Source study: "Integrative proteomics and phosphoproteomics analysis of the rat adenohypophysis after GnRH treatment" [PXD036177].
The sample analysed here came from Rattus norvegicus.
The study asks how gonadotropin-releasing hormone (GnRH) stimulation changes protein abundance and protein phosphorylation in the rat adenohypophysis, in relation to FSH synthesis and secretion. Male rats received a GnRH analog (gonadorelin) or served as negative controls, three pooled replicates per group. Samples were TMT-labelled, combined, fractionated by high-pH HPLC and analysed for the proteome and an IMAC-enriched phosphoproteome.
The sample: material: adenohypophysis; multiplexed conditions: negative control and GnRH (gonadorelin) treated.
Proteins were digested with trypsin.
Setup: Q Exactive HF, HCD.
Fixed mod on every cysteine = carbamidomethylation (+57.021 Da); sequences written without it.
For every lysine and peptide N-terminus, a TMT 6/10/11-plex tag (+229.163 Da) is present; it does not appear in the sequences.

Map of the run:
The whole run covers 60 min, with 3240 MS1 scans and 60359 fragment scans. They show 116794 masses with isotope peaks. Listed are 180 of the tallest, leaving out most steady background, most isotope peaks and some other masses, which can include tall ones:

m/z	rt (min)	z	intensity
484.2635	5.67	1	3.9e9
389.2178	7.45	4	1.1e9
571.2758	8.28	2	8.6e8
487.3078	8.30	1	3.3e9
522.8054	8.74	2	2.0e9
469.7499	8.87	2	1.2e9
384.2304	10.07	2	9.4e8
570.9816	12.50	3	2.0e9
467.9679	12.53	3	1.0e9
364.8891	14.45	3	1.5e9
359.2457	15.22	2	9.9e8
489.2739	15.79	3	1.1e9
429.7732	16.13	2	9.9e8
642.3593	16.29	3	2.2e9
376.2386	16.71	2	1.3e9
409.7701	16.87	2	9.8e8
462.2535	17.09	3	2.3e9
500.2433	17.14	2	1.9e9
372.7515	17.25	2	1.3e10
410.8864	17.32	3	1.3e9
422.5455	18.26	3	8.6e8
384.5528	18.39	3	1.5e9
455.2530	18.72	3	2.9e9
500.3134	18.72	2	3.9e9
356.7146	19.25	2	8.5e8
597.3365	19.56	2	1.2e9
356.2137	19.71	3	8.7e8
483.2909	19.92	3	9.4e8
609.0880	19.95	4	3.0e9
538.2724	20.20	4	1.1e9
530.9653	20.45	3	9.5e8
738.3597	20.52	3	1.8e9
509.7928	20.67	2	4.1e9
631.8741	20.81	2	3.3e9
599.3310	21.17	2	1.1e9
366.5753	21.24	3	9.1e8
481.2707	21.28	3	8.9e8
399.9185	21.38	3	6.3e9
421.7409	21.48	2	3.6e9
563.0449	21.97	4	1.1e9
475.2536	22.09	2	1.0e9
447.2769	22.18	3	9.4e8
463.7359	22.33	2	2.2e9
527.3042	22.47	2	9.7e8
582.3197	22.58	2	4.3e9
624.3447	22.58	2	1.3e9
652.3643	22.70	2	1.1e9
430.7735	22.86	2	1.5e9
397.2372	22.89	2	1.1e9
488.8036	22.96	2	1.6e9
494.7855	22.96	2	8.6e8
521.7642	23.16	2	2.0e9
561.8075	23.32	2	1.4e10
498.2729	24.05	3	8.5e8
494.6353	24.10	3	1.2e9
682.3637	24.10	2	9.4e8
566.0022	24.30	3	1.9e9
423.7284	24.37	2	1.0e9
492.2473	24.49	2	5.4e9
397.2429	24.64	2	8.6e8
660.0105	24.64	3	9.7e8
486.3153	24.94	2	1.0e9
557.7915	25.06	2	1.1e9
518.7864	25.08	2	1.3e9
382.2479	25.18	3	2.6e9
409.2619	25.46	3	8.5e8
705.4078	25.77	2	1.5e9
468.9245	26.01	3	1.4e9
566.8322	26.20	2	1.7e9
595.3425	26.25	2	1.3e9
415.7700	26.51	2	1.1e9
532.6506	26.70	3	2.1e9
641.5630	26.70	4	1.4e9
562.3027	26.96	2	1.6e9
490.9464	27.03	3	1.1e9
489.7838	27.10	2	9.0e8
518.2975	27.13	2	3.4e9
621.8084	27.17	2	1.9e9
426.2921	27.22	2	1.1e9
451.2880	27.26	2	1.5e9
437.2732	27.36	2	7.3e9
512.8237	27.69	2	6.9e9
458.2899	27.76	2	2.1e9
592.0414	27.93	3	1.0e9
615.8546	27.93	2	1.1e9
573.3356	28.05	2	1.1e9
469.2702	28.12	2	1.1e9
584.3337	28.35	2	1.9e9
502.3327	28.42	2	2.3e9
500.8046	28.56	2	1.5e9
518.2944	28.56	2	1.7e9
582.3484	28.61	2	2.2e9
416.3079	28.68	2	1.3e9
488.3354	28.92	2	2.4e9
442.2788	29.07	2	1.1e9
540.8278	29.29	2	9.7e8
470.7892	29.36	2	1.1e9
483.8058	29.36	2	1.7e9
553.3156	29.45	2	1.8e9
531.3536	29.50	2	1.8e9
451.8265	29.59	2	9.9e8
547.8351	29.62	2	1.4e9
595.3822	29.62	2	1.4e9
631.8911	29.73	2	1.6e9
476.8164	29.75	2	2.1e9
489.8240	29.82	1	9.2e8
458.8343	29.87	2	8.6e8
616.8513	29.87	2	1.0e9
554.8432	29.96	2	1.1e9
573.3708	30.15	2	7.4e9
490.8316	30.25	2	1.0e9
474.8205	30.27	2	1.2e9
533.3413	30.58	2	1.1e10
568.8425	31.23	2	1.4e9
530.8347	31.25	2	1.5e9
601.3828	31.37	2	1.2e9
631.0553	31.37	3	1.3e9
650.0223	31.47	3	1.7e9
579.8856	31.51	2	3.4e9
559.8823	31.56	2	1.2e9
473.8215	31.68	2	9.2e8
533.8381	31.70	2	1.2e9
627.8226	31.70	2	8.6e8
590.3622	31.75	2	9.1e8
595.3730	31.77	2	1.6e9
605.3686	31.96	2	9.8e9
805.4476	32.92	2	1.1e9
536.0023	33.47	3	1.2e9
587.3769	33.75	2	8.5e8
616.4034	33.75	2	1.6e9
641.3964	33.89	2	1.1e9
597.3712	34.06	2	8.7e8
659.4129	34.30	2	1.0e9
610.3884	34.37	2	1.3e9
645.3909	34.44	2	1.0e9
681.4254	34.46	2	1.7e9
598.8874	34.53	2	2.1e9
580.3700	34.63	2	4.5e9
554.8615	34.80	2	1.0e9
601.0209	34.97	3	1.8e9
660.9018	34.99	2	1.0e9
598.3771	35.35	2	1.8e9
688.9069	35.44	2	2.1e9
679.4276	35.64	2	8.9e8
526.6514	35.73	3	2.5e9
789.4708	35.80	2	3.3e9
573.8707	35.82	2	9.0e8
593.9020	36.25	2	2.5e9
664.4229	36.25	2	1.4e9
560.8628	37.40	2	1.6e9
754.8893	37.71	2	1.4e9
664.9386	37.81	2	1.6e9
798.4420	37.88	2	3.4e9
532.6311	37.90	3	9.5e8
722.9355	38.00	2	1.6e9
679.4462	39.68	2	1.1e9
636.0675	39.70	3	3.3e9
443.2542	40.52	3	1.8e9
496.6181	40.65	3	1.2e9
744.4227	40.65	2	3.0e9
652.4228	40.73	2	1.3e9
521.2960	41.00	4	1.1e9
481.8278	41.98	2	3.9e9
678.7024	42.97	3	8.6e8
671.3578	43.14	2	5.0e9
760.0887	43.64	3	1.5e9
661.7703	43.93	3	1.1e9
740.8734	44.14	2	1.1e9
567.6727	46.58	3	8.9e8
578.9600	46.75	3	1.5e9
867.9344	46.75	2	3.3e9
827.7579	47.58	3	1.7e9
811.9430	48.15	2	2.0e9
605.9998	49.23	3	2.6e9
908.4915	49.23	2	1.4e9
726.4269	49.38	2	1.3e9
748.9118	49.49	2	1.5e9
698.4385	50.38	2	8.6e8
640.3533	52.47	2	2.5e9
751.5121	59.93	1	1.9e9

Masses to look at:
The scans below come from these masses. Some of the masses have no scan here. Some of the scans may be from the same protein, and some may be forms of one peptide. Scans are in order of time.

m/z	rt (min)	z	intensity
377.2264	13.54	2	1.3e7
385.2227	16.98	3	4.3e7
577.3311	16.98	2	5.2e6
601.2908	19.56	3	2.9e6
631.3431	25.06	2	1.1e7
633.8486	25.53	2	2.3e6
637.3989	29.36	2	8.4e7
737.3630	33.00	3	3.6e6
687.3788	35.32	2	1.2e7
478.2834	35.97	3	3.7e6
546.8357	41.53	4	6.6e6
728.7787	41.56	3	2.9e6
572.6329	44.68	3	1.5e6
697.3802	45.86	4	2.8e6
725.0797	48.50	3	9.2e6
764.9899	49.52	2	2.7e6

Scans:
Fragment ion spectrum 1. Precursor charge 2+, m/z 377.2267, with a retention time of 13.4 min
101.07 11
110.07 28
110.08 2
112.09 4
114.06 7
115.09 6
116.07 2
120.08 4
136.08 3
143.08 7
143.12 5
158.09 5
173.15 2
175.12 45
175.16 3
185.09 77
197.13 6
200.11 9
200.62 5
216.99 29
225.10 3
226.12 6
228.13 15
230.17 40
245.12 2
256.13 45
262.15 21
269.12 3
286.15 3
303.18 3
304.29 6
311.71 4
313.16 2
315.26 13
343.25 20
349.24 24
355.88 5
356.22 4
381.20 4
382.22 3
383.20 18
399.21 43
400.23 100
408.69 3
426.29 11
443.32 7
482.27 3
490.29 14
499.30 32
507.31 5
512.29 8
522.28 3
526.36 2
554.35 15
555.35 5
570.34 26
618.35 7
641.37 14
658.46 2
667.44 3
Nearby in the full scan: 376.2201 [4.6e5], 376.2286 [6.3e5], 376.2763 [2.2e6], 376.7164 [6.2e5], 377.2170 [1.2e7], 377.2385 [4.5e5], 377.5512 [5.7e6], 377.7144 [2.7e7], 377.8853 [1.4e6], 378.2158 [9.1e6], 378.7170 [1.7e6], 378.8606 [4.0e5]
Candidate sequences: unknown

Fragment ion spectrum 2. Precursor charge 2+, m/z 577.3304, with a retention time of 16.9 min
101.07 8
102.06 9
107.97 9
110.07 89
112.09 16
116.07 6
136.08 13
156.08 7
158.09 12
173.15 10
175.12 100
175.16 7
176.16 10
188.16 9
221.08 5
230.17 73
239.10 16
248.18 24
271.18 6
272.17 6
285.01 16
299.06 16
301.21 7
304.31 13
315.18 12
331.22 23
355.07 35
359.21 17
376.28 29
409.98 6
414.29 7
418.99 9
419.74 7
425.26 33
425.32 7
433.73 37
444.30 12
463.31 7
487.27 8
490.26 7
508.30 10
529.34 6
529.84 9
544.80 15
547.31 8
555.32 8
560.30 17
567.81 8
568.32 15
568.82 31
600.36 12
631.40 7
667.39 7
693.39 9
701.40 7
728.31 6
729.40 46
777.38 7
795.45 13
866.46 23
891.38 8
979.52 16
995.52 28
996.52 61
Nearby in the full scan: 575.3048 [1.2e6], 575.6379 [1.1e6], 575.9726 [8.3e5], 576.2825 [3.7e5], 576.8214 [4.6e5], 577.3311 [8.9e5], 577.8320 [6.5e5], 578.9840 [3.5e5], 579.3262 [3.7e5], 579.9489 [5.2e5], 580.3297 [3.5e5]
Candidate sequences:
#1 EQLEHIR (0.50)
#2 EQIEHLR (0.50)
From: Tyrosine-protein kinase CSK (Csk, P32577)
Peak annotations (first sequence):
101.07 8 immonium Q
102.06 9 immonium E
107.97 9 none
110.07 89 immonium H
112.09 16 immonium R-NH3
116.07 6 none
136.08 13 none
156.08 7 none
158.09 12 y1-NH3
173.15 10 none
175.12 100 y1
175.16 7 none
176.16 10 none
188.16 9 none
221.08 5 none
230.17 73 tag ion
239.10 16 none
248.18 24 none
271.18 6 y2-NH3
272.17 6 none
285.01 16 none
299.06 16 none
301.21 7 none
304.31 13 none
315.18 12 none
331.22 23 a1
355.07 35 none
359.21 17 b1
376.28 29 none
409.98 6 none
414.29 7 none
418.99 9 none
419.74 7 none
425.26 33 y3
425.32 7 none
433.73 37 b5 2+
444.30 12 none
463.31 7 none
487.27 8 b2
490.26 7 none
508.30 10 none
529.34 6 none
529.84 9 none
544.80 15 none
547.31 8 none
555.32 8 none
560.30 17 none
567.81 8 none
568.32 15 p-H2O 2+
568.82 31 p-NH3 2+
600.36 12 b3
631.40 7 none
667.39 7 y5
693.39 9 none
701.40 7 a4
728.31 6 none
729.40 46 b4
777.38 7 none
795.45 13 y6
866.46 23 b5
891.38 8 none
979.52 16 none
995.52 28 none
996.52 61 none

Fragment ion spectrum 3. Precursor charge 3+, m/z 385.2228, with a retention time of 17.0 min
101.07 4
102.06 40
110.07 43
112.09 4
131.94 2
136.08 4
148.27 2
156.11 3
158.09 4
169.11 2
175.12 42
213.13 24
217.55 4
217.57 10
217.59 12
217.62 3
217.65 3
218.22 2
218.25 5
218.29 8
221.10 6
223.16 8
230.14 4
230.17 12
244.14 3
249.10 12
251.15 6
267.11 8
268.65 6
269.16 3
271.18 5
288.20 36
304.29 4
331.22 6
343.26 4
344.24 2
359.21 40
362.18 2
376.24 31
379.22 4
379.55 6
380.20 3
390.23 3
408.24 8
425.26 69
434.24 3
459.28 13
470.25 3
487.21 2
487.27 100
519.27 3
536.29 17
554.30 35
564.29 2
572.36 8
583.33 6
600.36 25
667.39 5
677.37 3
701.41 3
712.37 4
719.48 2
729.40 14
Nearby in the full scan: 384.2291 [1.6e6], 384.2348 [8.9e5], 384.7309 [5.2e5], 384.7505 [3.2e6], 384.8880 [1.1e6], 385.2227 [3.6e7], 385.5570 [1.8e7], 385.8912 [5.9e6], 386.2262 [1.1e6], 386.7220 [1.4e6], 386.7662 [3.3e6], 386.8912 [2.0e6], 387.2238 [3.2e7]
Candidate sequences:
#1 EQLEHIR (0.50)
#2 EQIEHLR (0.50)
From: Tyrosine-protein kinase CSK (Csk, P32577)
Peak annotations (first sequence):
101.07 4 immonium Q
102.06 40 immonium E
110.07 43 immonium H
112.09 4 immonium R-NH3
131.94 2 none
136.08 4 none
148.27 2 none
156.11 3 none
158.09 4 y1-NH3
169.11 2 none
175.12 42 y1
213.13 24 y3 2+
217.55 4 none
217.57 10 none
217.59 12 none
217.62 3 none
217.65 3 none
218.22 2 none
218.25 5 none
218.29 8 none
221.10 6 none
223.16 8 internal-HI-CO
230.14 4 none
230.17 12 tag ion
244.14 3 none
249.10 12 internal-EH-H2O
251.15 6 internal-HI
267.11 8 internal-EH
268.65 6 y4-H2O 2+
269.16 3 none
271.18 5 y2-NH3
288.20 36 y2
304.29 4 none
331.22 6 a1
343.26 4 none
344.24 2 none
359.21 40 b1
362.18 2 internal-LEH-H2O
376.24 31 none
379.22 4 p-H2O 3+
379.55 6 p-NH3 3+
380.20 3 internal-LEH
390.23 3 none
408.24 8 y3-NH3
425.26 69 y3
434.24 3 none
459.28 13 a2
470.25 3 b2-NH3
487.21 2 none
487.27 100 b2
519.27 3 none
536.29 17 y4-H2O
554.30 35 y4
564.29 2 none
572.36 8 a3
583.33 6 b3-NH3
600.36 25 b3
667.39 5 y5
677.37 3 none
701.41 3 a4
712.37 4 b4-NH3
719.48 2 none
729.40 14 b4

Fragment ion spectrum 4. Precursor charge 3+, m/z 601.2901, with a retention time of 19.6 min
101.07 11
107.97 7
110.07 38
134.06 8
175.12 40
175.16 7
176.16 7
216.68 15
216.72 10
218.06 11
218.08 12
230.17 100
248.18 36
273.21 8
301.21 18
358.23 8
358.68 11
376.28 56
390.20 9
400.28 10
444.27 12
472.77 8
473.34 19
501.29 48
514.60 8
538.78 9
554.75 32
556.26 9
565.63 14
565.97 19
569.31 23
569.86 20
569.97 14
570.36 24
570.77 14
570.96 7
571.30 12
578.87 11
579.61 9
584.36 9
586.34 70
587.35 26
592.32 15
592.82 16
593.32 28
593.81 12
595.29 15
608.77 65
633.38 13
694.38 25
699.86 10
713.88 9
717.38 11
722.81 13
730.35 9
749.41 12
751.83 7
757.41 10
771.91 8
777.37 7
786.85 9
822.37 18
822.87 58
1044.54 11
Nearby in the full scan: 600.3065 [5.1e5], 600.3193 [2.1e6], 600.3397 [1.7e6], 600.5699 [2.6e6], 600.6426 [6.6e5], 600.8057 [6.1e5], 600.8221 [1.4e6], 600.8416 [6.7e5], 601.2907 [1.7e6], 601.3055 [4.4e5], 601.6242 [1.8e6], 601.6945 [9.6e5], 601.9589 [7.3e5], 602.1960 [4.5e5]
Candidate sequences: unknown

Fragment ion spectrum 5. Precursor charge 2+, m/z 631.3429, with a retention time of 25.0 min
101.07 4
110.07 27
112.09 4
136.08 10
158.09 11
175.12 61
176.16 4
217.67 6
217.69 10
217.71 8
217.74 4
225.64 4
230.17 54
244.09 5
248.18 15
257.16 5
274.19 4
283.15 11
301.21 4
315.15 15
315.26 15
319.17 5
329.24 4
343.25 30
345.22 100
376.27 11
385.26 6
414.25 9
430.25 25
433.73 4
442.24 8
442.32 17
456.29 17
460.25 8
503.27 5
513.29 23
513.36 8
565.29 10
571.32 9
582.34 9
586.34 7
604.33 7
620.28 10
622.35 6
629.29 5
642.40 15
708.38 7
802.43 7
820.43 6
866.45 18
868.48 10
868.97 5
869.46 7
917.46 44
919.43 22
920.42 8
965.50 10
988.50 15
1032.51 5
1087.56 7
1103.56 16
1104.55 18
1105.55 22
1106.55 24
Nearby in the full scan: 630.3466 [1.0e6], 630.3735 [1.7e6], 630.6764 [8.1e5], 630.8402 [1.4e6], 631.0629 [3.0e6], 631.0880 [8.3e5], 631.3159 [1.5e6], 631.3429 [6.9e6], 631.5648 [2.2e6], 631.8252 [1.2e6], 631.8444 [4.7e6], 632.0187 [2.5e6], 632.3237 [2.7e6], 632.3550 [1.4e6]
Candidate sequences:
#1 IVAECN[Deamidated]AVR (0.99)
From: Catenin alpha-1 (Ctnna1, Q5U302)
Peak annotations:
101.07 4 none
110.07 27 none
112.09 4 immonium R-NH3
136.08 10 none
158.09 11 y1-NH3
175.12 61 y1
176.16 4 none
217.67 6 none
217.69 10 none
217.71 8 none
217.74 4 none
225.64 4 none
230.17 54 tag ion
244.09 5 none
248.18 15 none
257.16 5 y2-NH3
274.19 4 y2
283.15 11 none
301.21 4 none
315.15 15 none
315.26 15 a1
319.17 5 none
329.24 4 none
343.25 30 b1
345.22 100 y3
376.27 11 none
385.26 6 none
414.25 9 none
430.25 25 none
433.73 4 none
442.24 8 y4-H2O
442.32 17 b2
456.29 17 none
460.25 8 y4
503.27 5 none
513.29 23 none
513.36 8 b3
565.29 10 none
571.32 9 none
582.34 9 none
586.34 7 none
604.33 7 none
620.28 10 y5
622.35 6 p-H2O 2+
629.29 5 none
642.40 15 b4
708.38 7 none
802.43 7 b5
820.43 6 none
866.45 18 none
868.48 10 none
868.97 5 none
869.46 7 none
917.46 44 b6
919.43 22 y8
920.42 8 none
965.50 10 none
988.50 15 b7
1032.51 5 none
1087.56 7 b8
1103.56 16 none
1104.55 18 none
1105.55 22 none
1106.55 24 none

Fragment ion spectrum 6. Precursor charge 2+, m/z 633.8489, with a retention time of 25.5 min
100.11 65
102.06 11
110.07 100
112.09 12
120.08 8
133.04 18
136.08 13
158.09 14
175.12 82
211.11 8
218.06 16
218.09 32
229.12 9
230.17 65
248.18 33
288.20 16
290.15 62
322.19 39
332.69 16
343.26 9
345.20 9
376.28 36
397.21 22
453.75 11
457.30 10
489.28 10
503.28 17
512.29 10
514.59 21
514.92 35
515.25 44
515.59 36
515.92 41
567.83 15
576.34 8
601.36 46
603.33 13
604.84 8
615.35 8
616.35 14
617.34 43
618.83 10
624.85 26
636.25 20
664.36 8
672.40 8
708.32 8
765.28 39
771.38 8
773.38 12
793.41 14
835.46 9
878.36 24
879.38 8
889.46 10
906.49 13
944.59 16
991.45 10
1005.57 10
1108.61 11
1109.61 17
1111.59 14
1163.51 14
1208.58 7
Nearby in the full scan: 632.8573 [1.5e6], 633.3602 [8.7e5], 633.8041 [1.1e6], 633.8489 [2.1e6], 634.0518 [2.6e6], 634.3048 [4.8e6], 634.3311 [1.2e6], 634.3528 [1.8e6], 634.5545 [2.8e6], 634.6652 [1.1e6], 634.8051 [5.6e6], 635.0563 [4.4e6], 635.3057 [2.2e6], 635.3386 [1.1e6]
Candidate sequences: unassigned

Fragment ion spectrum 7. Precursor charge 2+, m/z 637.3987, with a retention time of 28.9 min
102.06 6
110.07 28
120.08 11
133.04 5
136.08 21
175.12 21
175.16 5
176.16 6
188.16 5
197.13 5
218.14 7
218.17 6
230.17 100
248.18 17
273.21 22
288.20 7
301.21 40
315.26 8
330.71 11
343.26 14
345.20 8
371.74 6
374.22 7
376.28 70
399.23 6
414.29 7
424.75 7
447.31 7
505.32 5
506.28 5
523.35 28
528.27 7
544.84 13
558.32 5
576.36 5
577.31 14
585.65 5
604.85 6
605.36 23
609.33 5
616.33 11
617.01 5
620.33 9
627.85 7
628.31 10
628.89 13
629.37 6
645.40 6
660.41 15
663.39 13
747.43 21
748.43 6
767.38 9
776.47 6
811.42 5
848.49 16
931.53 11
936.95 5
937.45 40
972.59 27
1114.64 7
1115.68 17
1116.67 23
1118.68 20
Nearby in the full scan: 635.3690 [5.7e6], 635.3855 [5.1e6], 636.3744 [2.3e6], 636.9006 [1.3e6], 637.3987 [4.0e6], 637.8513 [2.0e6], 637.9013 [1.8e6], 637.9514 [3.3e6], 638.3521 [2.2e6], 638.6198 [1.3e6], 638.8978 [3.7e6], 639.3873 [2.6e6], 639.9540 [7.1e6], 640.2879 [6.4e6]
Candidate sequences: no reliable match

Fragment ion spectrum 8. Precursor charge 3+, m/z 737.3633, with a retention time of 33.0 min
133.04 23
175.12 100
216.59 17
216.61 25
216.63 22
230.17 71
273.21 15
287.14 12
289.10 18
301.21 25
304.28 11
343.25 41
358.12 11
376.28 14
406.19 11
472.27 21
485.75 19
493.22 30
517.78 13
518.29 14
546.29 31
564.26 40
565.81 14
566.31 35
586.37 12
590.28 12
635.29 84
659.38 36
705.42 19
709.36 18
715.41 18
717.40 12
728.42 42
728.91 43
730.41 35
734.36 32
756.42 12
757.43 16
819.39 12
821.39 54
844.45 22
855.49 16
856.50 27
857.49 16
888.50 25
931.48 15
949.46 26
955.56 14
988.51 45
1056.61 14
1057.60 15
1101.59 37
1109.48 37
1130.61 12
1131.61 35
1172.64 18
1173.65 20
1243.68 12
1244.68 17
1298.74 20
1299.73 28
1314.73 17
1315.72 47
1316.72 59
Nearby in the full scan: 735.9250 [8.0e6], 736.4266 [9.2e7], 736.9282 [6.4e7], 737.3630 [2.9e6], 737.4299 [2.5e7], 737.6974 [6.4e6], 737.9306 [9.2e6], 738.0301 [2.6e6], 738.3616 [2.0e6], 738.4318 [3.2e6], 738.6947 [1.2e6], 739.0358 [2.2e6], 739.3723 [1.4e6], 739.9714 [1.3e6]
Candidate sequences:
#1 CGVIANSGLCQSVAASCAR (0.99)
From: Microfibril associated protein 2 (Mfap2, D3Z952)
Peak annotations:
133.04 23 immonium C(cam)
175.12 100 y1
216.59 17 none
216.61 25 none
216.63 22 none
230.17 71 tag ion
273.21 15 none
287.14 12 none
289.10 18 none
301.21 25 none
304.28 11 none
343.25 41 none
358.12 11 none
376.28 14 none
406.19 11 y3
472.27 21 none
485.75 19 none
493.22 30 y4
517.78 13 none
518.29 14 a3
546.29 31 b3
564.26 40 y5
565.81 14 none
566.31 35 none
586.37 12 none
590.28 12 none
635.29 84 y6
659.38 36 b4
705.42 19 none
709.36 18 none
715.41 18 none
717.40 12 none
728.42 42 none
728.91 43 none
730.41 35 b5
734.36 32 y7
756.42 12 none
757.43 16 none
819.39 12 none
821.39 54 y8
844.45 22 b6
855.49 16 none
856.50 27 none
857.49 16 none
888.50 25 none
931.48 15 b7
949.46 26 y9
955.56 14 none
988.51 45 b8
1056.61 14 none
1057.60 15 none
1101.59 37 b9
1109.48 37 y10
1130.61 12 none
1131.61 35 none
1172.64 18 none
1173.65 20 none
1243.68 12 none
1244.68 17 none
1298.74 20 none
1299.73 28 none
1314.73 17 none
1315.72 47 none
1316.72 59 none

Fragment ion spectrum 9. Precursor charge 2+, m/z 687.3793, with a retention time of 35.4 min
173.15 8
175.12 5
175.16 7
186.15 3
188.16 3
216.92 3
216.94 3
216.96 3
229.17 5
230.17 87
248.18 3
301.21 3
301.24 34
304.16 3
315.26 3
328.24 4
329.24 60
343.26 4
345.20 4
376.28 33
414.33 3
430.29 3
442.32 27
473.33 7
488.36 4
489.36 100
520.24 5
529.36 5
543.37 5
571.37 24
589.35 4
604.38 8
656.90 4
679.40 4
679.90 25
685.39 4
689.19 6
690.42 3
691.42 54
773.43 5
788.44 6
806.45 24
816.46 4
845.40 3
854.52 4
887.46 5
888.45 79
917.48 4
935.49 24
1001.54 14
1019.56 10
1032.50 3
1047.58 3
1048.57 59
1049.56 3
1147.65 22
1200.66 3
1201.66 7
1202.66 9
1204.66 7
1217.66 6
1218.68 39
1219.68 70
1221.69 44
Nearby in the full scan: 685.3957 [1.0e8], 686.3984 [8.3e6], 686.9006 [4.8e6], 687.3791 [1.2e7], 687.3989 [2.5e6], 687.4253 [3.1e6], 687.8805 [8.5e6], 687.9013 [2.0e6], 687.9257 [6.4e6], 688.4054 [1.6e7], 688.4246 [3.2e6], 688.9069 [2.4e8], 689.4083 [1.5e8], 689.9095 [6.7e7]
Candidate sequences:
#1 ISVPLDSEER (0.90)
From: Semaphorin 4B (Sema4b, F1LSV0)
Peak annotations:
173.15 8 none
175.12 5 y1
175.16 7 none
186.15 3 none
188.16 3 none
216.92 3 none
216.94 3 none
216.96 3 none
229.17 5 none
230.17 87 tag ion
248.18 3 none
301.21 3 none
301.24 34 none
304.16 3 y2
315.26 3 a1
328.24 4 none
329.24 60 none
343.26 4 b1
345.20 4 none
376.28 33 none
414.33 3 none
430.29 3 b2
442.32 27 none
473.33 7 none
488.36 4 none
489.36 100 none
520.24 5 y4
529.36 5 b3
543.37 5 none
571.37 24 none
589.35 4 none
604.38 8 none
656.90 4 none
679.40 4 none
679.90 25 none
685.39 4 none
689.19 6 none
690.42 3 none
691.42 54 none
773.43 5 none
788.44 6 none
806.45 24 none
816.46 4 none
845.40 3 y7
854.52 4 b6
887.46 5 none
888.45 79 none
917.48 4 none
935.49 24 none
1001.54 14 none
1019.56 10 none
1032.50 3 none
1047.58 3 none
1048.57 59 none
1049.56 3 none
1147.65 22 none
1200.66 3 none
1201.66 7 none
1202.66 9 none
1204.66 7 none
1217.66 6 none
1218.68 39 none
1219.68 70 none
1221.69 44 none

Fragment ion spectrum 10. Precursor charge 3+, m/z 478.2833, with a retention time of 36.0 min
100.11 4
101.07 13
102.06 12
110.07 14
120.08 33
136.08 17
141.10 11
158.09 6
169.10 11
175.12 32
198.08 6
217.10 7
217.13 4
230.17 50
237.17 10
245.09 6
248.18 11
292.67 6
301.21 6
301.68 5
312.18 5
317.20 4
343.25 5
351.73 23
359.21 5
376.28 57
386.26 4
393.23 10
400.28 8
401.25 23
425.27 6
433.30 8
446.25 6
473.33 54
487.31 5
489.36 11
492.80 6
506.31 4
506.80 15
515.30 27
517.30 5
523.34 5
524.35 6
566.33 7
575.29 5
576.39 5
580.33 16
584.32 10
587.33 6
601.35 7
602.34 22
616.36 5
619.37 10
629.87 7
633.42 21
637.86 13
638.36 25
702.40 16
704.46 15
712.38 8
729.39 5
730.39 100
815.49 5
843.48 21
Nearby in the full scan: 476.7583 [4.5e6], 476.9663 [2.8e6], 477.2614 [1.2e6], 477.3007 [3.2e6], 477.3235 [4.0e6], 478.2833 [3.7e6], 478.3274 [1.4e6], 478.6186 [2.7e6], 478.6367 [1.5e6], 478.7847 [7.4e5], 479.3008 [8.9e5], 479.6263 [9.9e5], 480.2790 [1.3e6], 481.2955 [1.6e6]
Candidate sequences:
#1 KDFYFVR (0.95)
From: Interferon-gamma-inducible GTPase Ifgga1 protein (RGD1309362, Q4V797)
Peak annotations:
100.11 4 none
101.07 13 none
102.06 12 none
110.07 14 none
120.08 33 immonium F
136.08 17 immonium Y
141.10 11 none
158.09 6 y1-NH3
169.10 11 none
175.12 32 y1
198.08 6 none
217.10 7 none
217.13 4 none
230.17 50 tag ion
237.17 10 none
245.09 6 none
248.18 11 none
292.67 6 y4 2+
301.21 6 none
301.68 5 none
312.18 5 none
317.20 4 none
343.25 5 none
351.73 23 b2 2+
359.21 5 none
376.28 57 none
386.26 4 none
393.23 10 none
400.28 8 none
401.25 23 none
425.27 6 b3 2+
433.30 8 none
446.25 6 none
473.33 54 none
487.31 5 none
489.36 11 none
492.80 6 none
506.31 4 none
506.80 15 b4 2+
515.30 27 none
517.30 5 none
523.34 5 none
524.35 6 none
566.33 7 none
575.29 5 none
576.39 5 none
580.33 16 b5 2+
584.32 10 y4
587.33 6 none
601.35 7 none
602.34 22 none
616.36 5 none
619.37 10 none
629.87 7 b6 2+
633.42 21 none
637.86 13 none
638.36 25 none
702.40 16 none
704.46 15 none
712.38 8 none
729.39 5 none
730.39 100 none
815.49 5 none
843.48 21 none
Another precursor seems to contribute: AVDSQILPK, charge 3, m/z 476.97; its peaks: y1 376.28, b2 400.28, y2 473.33, b3 515.30, b4 602.34, b5 730.39, b6 843.48

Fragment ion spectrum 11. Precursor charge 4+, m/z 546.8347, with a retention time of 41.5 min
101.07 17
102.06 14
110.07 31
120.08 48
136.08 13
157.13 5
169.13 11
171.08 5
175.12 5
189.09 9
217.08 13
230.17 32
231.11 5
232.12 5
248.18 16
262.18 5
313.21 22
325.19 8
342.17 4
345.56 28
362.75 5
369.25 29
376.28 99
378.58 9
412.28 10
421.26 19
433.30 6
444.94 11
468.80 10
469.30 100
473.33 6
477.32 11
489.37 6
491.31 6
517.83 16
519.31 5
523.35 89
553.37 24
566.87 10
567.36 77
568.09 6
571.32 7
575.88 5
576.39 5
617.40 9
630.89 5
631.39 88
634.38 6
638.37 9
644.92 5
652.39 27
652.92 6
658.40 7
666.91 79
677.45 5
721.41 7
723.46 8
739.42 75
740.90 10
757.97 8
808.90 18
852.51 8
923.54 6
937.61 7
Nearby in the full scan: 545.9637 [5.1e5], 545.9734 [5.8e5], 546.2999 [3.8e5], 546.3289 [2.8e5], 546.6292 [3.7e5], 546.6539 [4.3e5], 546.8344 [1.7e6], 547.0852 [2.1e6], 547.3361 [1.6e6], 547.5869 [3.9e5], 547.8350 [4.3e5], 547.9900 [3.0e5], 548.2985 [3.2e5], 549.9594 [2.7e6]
Candidate sequences:
#1 KHVNPVQALSEFK (0.99)
From: Catenin alpha-1 (Ctnna1, Q5U302)
Peak annotations:
101.07 17 immonium Q
102.06 14 immonium E
110.07 31 immonium H
120.08 48 immonium F
136.08 13 none
157.13 5 none
169.13 11 none
171.08 5 none
175.12 5 none
189.09 9 internal-SE-CO
217.08 13 internal-SE
230.17 32 tag ion
231.11 5 none
232.12 5 none
248.18 16 none
262.18 5 y2 2+
313.21 22 b4 3+
325.19 8 internal-PVQ
342.17 4 none
345.56 28 b5 3+
362.75 5 b2 2+
369.25 29 none
376.28 99 y1
378.58 9 b6 3+
412.28 10 b3 2+
421.26 19 b7 3+
433.30 6 none
444.94 11 b8 3+
468.80 10 none
469.30 100 b4 2+
473.33 6 none
477.32 11 none
489.37 6 none
491.31 6 none
517.83 16 b5 2+
519.31 5 none
523.35 89 y2
553.37 24 none
566.87 10 none
567.36 77 b6 2+
568.09 6 none
571.32 7 none
575.88 5 none
576.39 5 none
617.40 9 none
630.89 5 none
631.39 88 b7 2+
634.38 6 y3-H2O
638.37 9 none
644.92 5 none
652.39 27 y3
652.92 6 none
658.40 7 b8-NH3 2+
666.91 79 b8 2+
677.45 5 none
721.41 7 y4-H2O
723.46 8 b9 2+
739.42 75 y4
740.90 10 none
757.97 8 b10-H2O 2+
808.90 18 none
852.51 8 y5
923.54 6 y6
937.61 7 none

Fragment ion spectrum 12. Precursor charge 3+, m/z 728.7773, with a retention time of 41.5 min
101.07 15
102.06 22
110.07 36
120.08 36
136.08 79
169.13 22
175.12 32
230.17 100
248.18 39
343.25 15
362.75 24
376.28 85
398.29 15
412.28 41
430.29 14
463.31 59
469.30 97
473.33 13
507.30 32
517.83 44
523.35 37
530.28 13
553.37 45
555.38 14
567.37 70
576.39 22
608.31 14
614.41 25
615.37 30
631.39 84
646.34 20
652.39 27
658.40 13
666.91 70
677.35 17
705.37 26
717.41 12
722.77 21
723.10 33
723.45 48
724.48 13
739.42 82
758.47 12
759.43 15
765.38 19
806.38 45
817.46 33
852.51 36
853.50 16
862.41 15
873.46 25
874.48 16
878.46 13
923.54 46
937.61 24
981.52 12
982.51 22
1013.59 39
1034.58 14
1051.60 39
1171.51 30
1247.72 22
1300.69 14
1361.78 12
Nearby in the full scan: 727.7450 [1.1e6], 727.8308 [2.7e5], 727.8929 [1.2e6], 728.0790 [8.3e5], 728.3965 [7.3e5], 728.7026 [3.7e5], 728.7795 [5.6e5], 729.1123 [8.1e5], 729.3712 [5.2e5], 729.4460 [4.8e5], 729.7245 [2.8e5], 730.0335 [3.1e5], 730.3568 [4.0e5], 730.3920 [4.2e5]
The same neutral mass as scan 11, in a different charge state and at about the same time. The peaks in common include scan 11's b8 2+, b9 2+, y1, y2, y3, y4, y5 and y6.
Candidate sequences:
#1 KHVNPVQALSEFK (0.99)
From: Catenin alpha-1 (Ctnna1, Q5U302)
Peak annotations:
101.07 15 immonium Q
102.06 22 immonium E
110.07 36 immonium H
120.08 36 immonium F
136.08 79 none
169.13 22 none
175.12 32 none
230.17 100 tag ion
248.18 39 none
343.25 15 none
362.75 24 b2 2+
376.28 85 y1
398.29 15 none
412.28 41 b3 2+
430.29 14 none
463.31 59 none
469.30 97 b4 2+
473.33 13 none
507.30 32 none
517.83 44 b5 2+
523.35 37 y2
530.28 13 none
553.37 45 none
555.38 14 none
567.37 70 b6 2+
576.39 22 none
608.31 14 none
614.41 25 none
615.37 30 y9-H2O 2+
631.39 84 b7 2+
646.34 20 none
652.39 27 y3
658.40 13 b8-NH3 2+
666.91 70 b8 2+
677.35 17 none
705.37 26 none
717.41 12 none
722.77 21 p-H2O 3+
723.10 33 p-NH3 3+
723.45 48 b9 2+
724.48 13 b2
739.42 82 y4
758.47 12 b10-NH3 2+
759.43 15 none
765.38 19 none
806.38 45 none
817.46 33 none
852.51 36 y5
853.50 16 none
862.41 15 none
873.46 25 none
874.48 16 none
878.46 13 none
923.54 46 y6
937.61 24 b4
981.52 12 none
982.51 22 none
1013.59 39 none
1034.58 14 y7-NH3
1051.60 39 y7
1171.51 30 none
1247.72 22 y9
1300.69 14 none
1361.78 12 y10

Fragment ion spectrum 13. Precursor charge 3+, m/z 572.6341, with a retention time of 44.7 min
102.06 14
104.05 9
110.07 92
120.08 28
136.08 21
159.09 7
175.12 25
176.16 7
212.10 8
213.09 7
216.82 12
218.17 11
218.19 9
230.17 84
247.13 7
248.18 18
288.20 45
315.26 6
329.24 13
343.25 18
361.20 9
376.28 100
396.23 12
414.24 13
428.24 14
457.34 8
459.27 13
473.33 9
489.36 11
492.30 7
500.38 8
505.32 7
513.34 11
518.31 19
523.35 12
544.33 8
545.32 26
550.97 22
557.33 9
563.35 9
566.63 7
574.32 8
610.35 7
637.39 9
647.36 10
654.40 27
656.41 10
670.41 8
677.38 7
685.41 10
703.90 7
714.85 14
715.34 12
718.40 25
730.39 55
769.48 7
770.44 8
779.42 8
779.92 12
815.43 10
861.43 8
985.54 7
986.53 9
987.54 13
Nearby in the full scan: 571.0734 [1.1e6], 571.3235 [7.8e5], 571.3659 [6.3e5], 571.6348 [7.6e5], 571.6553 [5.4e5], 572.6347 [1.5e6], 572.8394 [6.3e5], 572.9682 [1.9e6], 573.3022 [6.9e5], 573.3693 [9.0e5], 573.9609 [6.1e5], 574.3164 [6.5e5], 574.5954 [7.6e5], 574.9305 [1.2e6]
Candidate sequences:
#1 M[Oxidation]LIDHMPDVMIR (0.98)
From: Diacylglycerol lipase-beta (Daglb, P0C1S9)
Peak annotations:
102.06 14 none
104.05 9 immonium M
110.07 92 immonium H
120.08 28 none
136.08 21 none
159.09 7 none
175.12 25 y1
176.16 7 none
212.10 8 none
213.09 7 none
216.82 12 none
218.17 11 none
218.19 9 none
230.17 84 tag ion
247.13 7 none
248.18 18 none
288.20 45 y2
315.26 6 none
329.24 13 none
343.25 18 none
361.20 9 none
376.28 100 none
396.23 12 none
414.24 13 none
428.24 14 b5 2+
457.34 8 none
459.27 13 none
473.33 9 none
489.36 11 none
492.30 7 none
500.38 8 none
505.32 7 none
513.34 11 none
518.31 19 y4
523.35 12 none
544.33 8 none
545.32 26 none
550.97 22 none
557.33 9 none
563.35 9 none
566.63 7 p-H2O 3+
574.32 8 none
610.35 7 none
637.39 9 none
647.36 10 none
654.40 27 b4-CH4SO
656.41 10 none
670.41 8 none
677.38 7 none
685.41 10 none
703.90 7 none
714.85 14 b10 2+
715.34 12 none
718.40 25 b4
730.39 55 y6
769.48 7 none
770.44 8 none
779.42 8 none
779.92 12 none
815.43 10 none
861.43 8 y7
985.54 7 none
986.53 9 none
987.54 13 none

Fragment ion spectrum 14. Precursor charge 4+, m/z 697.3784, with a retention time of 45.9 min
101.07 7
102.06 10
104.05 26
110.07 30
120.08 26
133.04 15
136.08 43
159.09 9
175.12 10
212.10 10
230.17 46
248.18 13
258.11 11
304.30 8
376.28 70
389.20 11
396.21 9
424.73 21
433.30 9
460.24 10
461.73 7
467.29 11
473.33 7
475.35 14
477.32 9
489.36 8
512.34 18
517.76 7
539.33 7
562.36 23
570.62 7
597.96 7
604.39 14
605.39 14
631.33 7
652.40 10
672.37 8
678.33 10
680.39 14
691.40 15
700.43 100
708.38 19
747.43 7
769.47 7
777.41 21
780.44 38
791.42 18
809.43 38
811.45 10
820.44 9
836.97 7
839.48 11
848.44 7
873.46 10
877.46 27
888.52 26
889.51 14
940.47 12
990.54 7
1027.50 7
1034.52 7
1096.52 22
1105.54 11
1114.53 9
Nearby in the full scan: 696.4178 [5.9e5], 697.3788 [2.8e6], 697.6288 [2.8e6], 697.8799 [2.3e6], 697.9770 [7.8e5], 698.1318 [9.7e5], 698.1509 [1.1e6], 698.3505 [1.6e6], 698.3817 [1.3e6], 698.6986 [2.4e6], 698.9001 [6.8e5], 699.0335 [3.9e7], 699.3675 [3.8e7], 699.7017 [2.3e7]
Candidate sequences:
#1 TFTETMSSLCPGKPWQTK (0.99)
From: MYG1 exonuclease (Myg1, Q641W2)
Peak annotations:
101.07 7 immonium Q
102.06 10 immonium E
104.05 26 immonium M
110.07 30 none
120.08 26 immonium F
133.04 15 immonium C(cam)
136.08 43 none
159.09 9 immonium W
175.12 10 none
212.10 10 none
230.17 46 tag ion
248.18 13 none
258.11 11 none
304.30 8 none
376.28 70 y1
389.20 11 none
396.21 9 none
424.73 21 none
433.30 9 none
460.24 10 none
461.73 7 none
467.29 11 y8 3+
473.33 7 none
475.35 14 none
477.32 9 y2
489.36 8 none
512.34 18 internal-PGK
517.76 7 none
539.33 7 none
562.36 23 none
570.62 7 none
597.96 7 none
604.39 14 none
605.39 14 y3
631.33 7 none
652.40 10 none
672.37 8 internal-CPGK
678.33 10 none
680.39 14 none
691.40 15 none
700.43 100 y8 2+
708.38 19 b4
747.43 7 none
769.47 7 none
777.41 21 none
780.44 38 y9 2+
791.42 18 b5-H2O
809.43 38 b5
811.45 10 none
820.44 9 none
836.97 7 none
839.48 11 none
848.44 7 none
873.46 10 none
877.46 27 none
888.52 26 y5
889.51 14 none
940.47 12 b6
990.54 7 none
1027.50 7 b7
1034.52 7 none
1096.52 22 b8-H2O
1105.54 11 none
1114.53 9 b8

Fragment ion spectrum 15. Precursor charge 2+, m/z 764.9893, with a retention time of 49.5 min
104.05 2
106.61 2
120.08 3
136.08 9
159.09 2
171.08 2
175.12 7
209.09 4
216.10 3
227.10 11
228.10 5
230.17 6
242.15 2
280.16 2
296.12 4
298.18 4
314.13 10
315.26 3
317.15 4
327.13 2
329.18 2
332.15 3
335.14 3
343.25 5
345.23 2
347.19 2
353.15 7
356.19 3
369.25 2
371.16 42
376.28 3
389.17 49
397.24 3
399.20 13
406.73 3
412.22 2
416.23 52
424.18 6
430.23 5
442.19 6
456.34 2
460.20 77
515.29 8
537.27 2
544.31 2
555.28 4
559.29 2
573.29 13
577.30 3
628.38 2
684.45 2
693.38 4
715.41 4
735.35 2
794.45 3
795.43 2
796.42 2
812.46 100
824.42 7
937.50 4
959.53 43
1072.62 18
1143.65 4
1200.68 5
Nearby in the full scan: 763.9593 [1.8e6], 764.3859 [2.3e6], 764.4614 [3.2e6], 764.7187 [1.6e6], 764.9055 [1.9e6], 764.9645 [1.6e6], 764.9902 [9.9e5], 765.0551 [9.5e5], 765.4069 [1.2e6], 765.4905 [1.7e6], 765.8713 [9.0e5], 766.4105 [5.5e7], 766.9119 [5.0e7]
Candidate sequences:
#1 IIIDGIDIAK (0.50)
#2 another sequence or form (0.50)
From: ATP-binding cassette sub-family C member 8 (Abcc8, Q09429), if the peptide is right
Peak annotations:
104.05 2 none
106.61 2 none
120.08 3 none
136.08 9 none
159.09 2 none
171.08 2 none
175.12 7 none
209.09 4 none
216.10 3 none
227.10 11 none
228.10 5 none
230.17 6 tag ion
242.15 2 none
280.16 2 none
296.12 4 none
298.18 4 none
314.13 10 none
315.26 3 a1
317.15 4 none
327.13 2 none
329.18 2 none
332.15 3 none
335.14 3 none
343.25 5 b1
345.23 2 none
347.19 2 none
353.15 7 none
356.19 3 none
369.25 2 none
371.16 42 none
376.28 3 y1
389.17 49 none
397.24 3 none
399.20 13 none
406.73 3 none
412.22 2 none
416.23 52 none
424.18 6 none
430.23 5 none
442.19 6 none
456.34 2 b2
460.20 77 none
515.29 8 none
537.27 2 none
544.31 2 none
555.28 4 none
559.29 2 none
573.29 13 none
577.30 3 none
628.38 2 none
684.45 2 b4
693.38 4 none
715.41 4 none
735.35 2 none
794.45 3 none
795.43 2 none
796.42 2 none
812.46 100 none
824.42 7 none
937.50 4 none
959.53 43 none
1072.62 18 none
1143.65 4 none
1200.68 5 none

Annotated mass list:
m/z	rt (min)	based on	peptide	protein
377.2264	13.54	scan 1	unassigned	-
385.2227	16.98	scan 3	EQLEHIR (I or L uncertain)	Csk
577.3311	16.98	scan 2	EQLEHIR (I or L uncertain)	Csk
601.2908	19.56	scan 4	unassigned	-
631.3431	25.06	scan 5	IVAECN[Deamidated]AVR	Ctnna1
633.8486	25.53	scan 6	unassigned	-
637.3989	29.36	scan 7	unassigned	-
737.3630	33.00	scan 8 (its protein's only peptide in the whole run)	CGVIANSGLCQSVAASCAR	Mfap2 (rests on one peptide)
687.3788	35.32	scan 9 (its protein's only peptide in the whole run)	ISVPLDSEER	Sema4b (rests on one peptide)
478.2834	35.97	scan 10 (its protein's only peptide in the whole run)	KDFYFVR	Interferon-gamma-inducible GTPase Ifgga1 protein (Q4V797) (rests on one peptide)
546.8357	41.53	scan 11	KHVNPVQALSEFK	Ctnna1
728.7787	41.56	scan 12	KHVNPVQALSEFK	Ctnna1
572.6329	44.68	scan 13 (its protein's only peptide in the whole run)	M[Oxidation]LIDHMPDVMIR	Daglb (rests on one peptide)
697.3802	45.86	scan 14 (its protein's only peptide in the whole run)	TFTETMSSLCPGKPWQTK	Myg1 (rests on one peptide)
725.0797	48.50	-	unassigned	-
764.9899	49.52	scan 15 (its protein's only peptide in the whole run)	IIIDGIDIAK (only a guess)	Abcc8, if the peptide is right (rests on one peptide)

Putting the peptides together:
- Scans 5, 11 and 12: 2 peptides of Catenin alpha-1 (Ctnna1, Q5U302). These scans cover residues 349-357 and 905-917 of its 922 residues.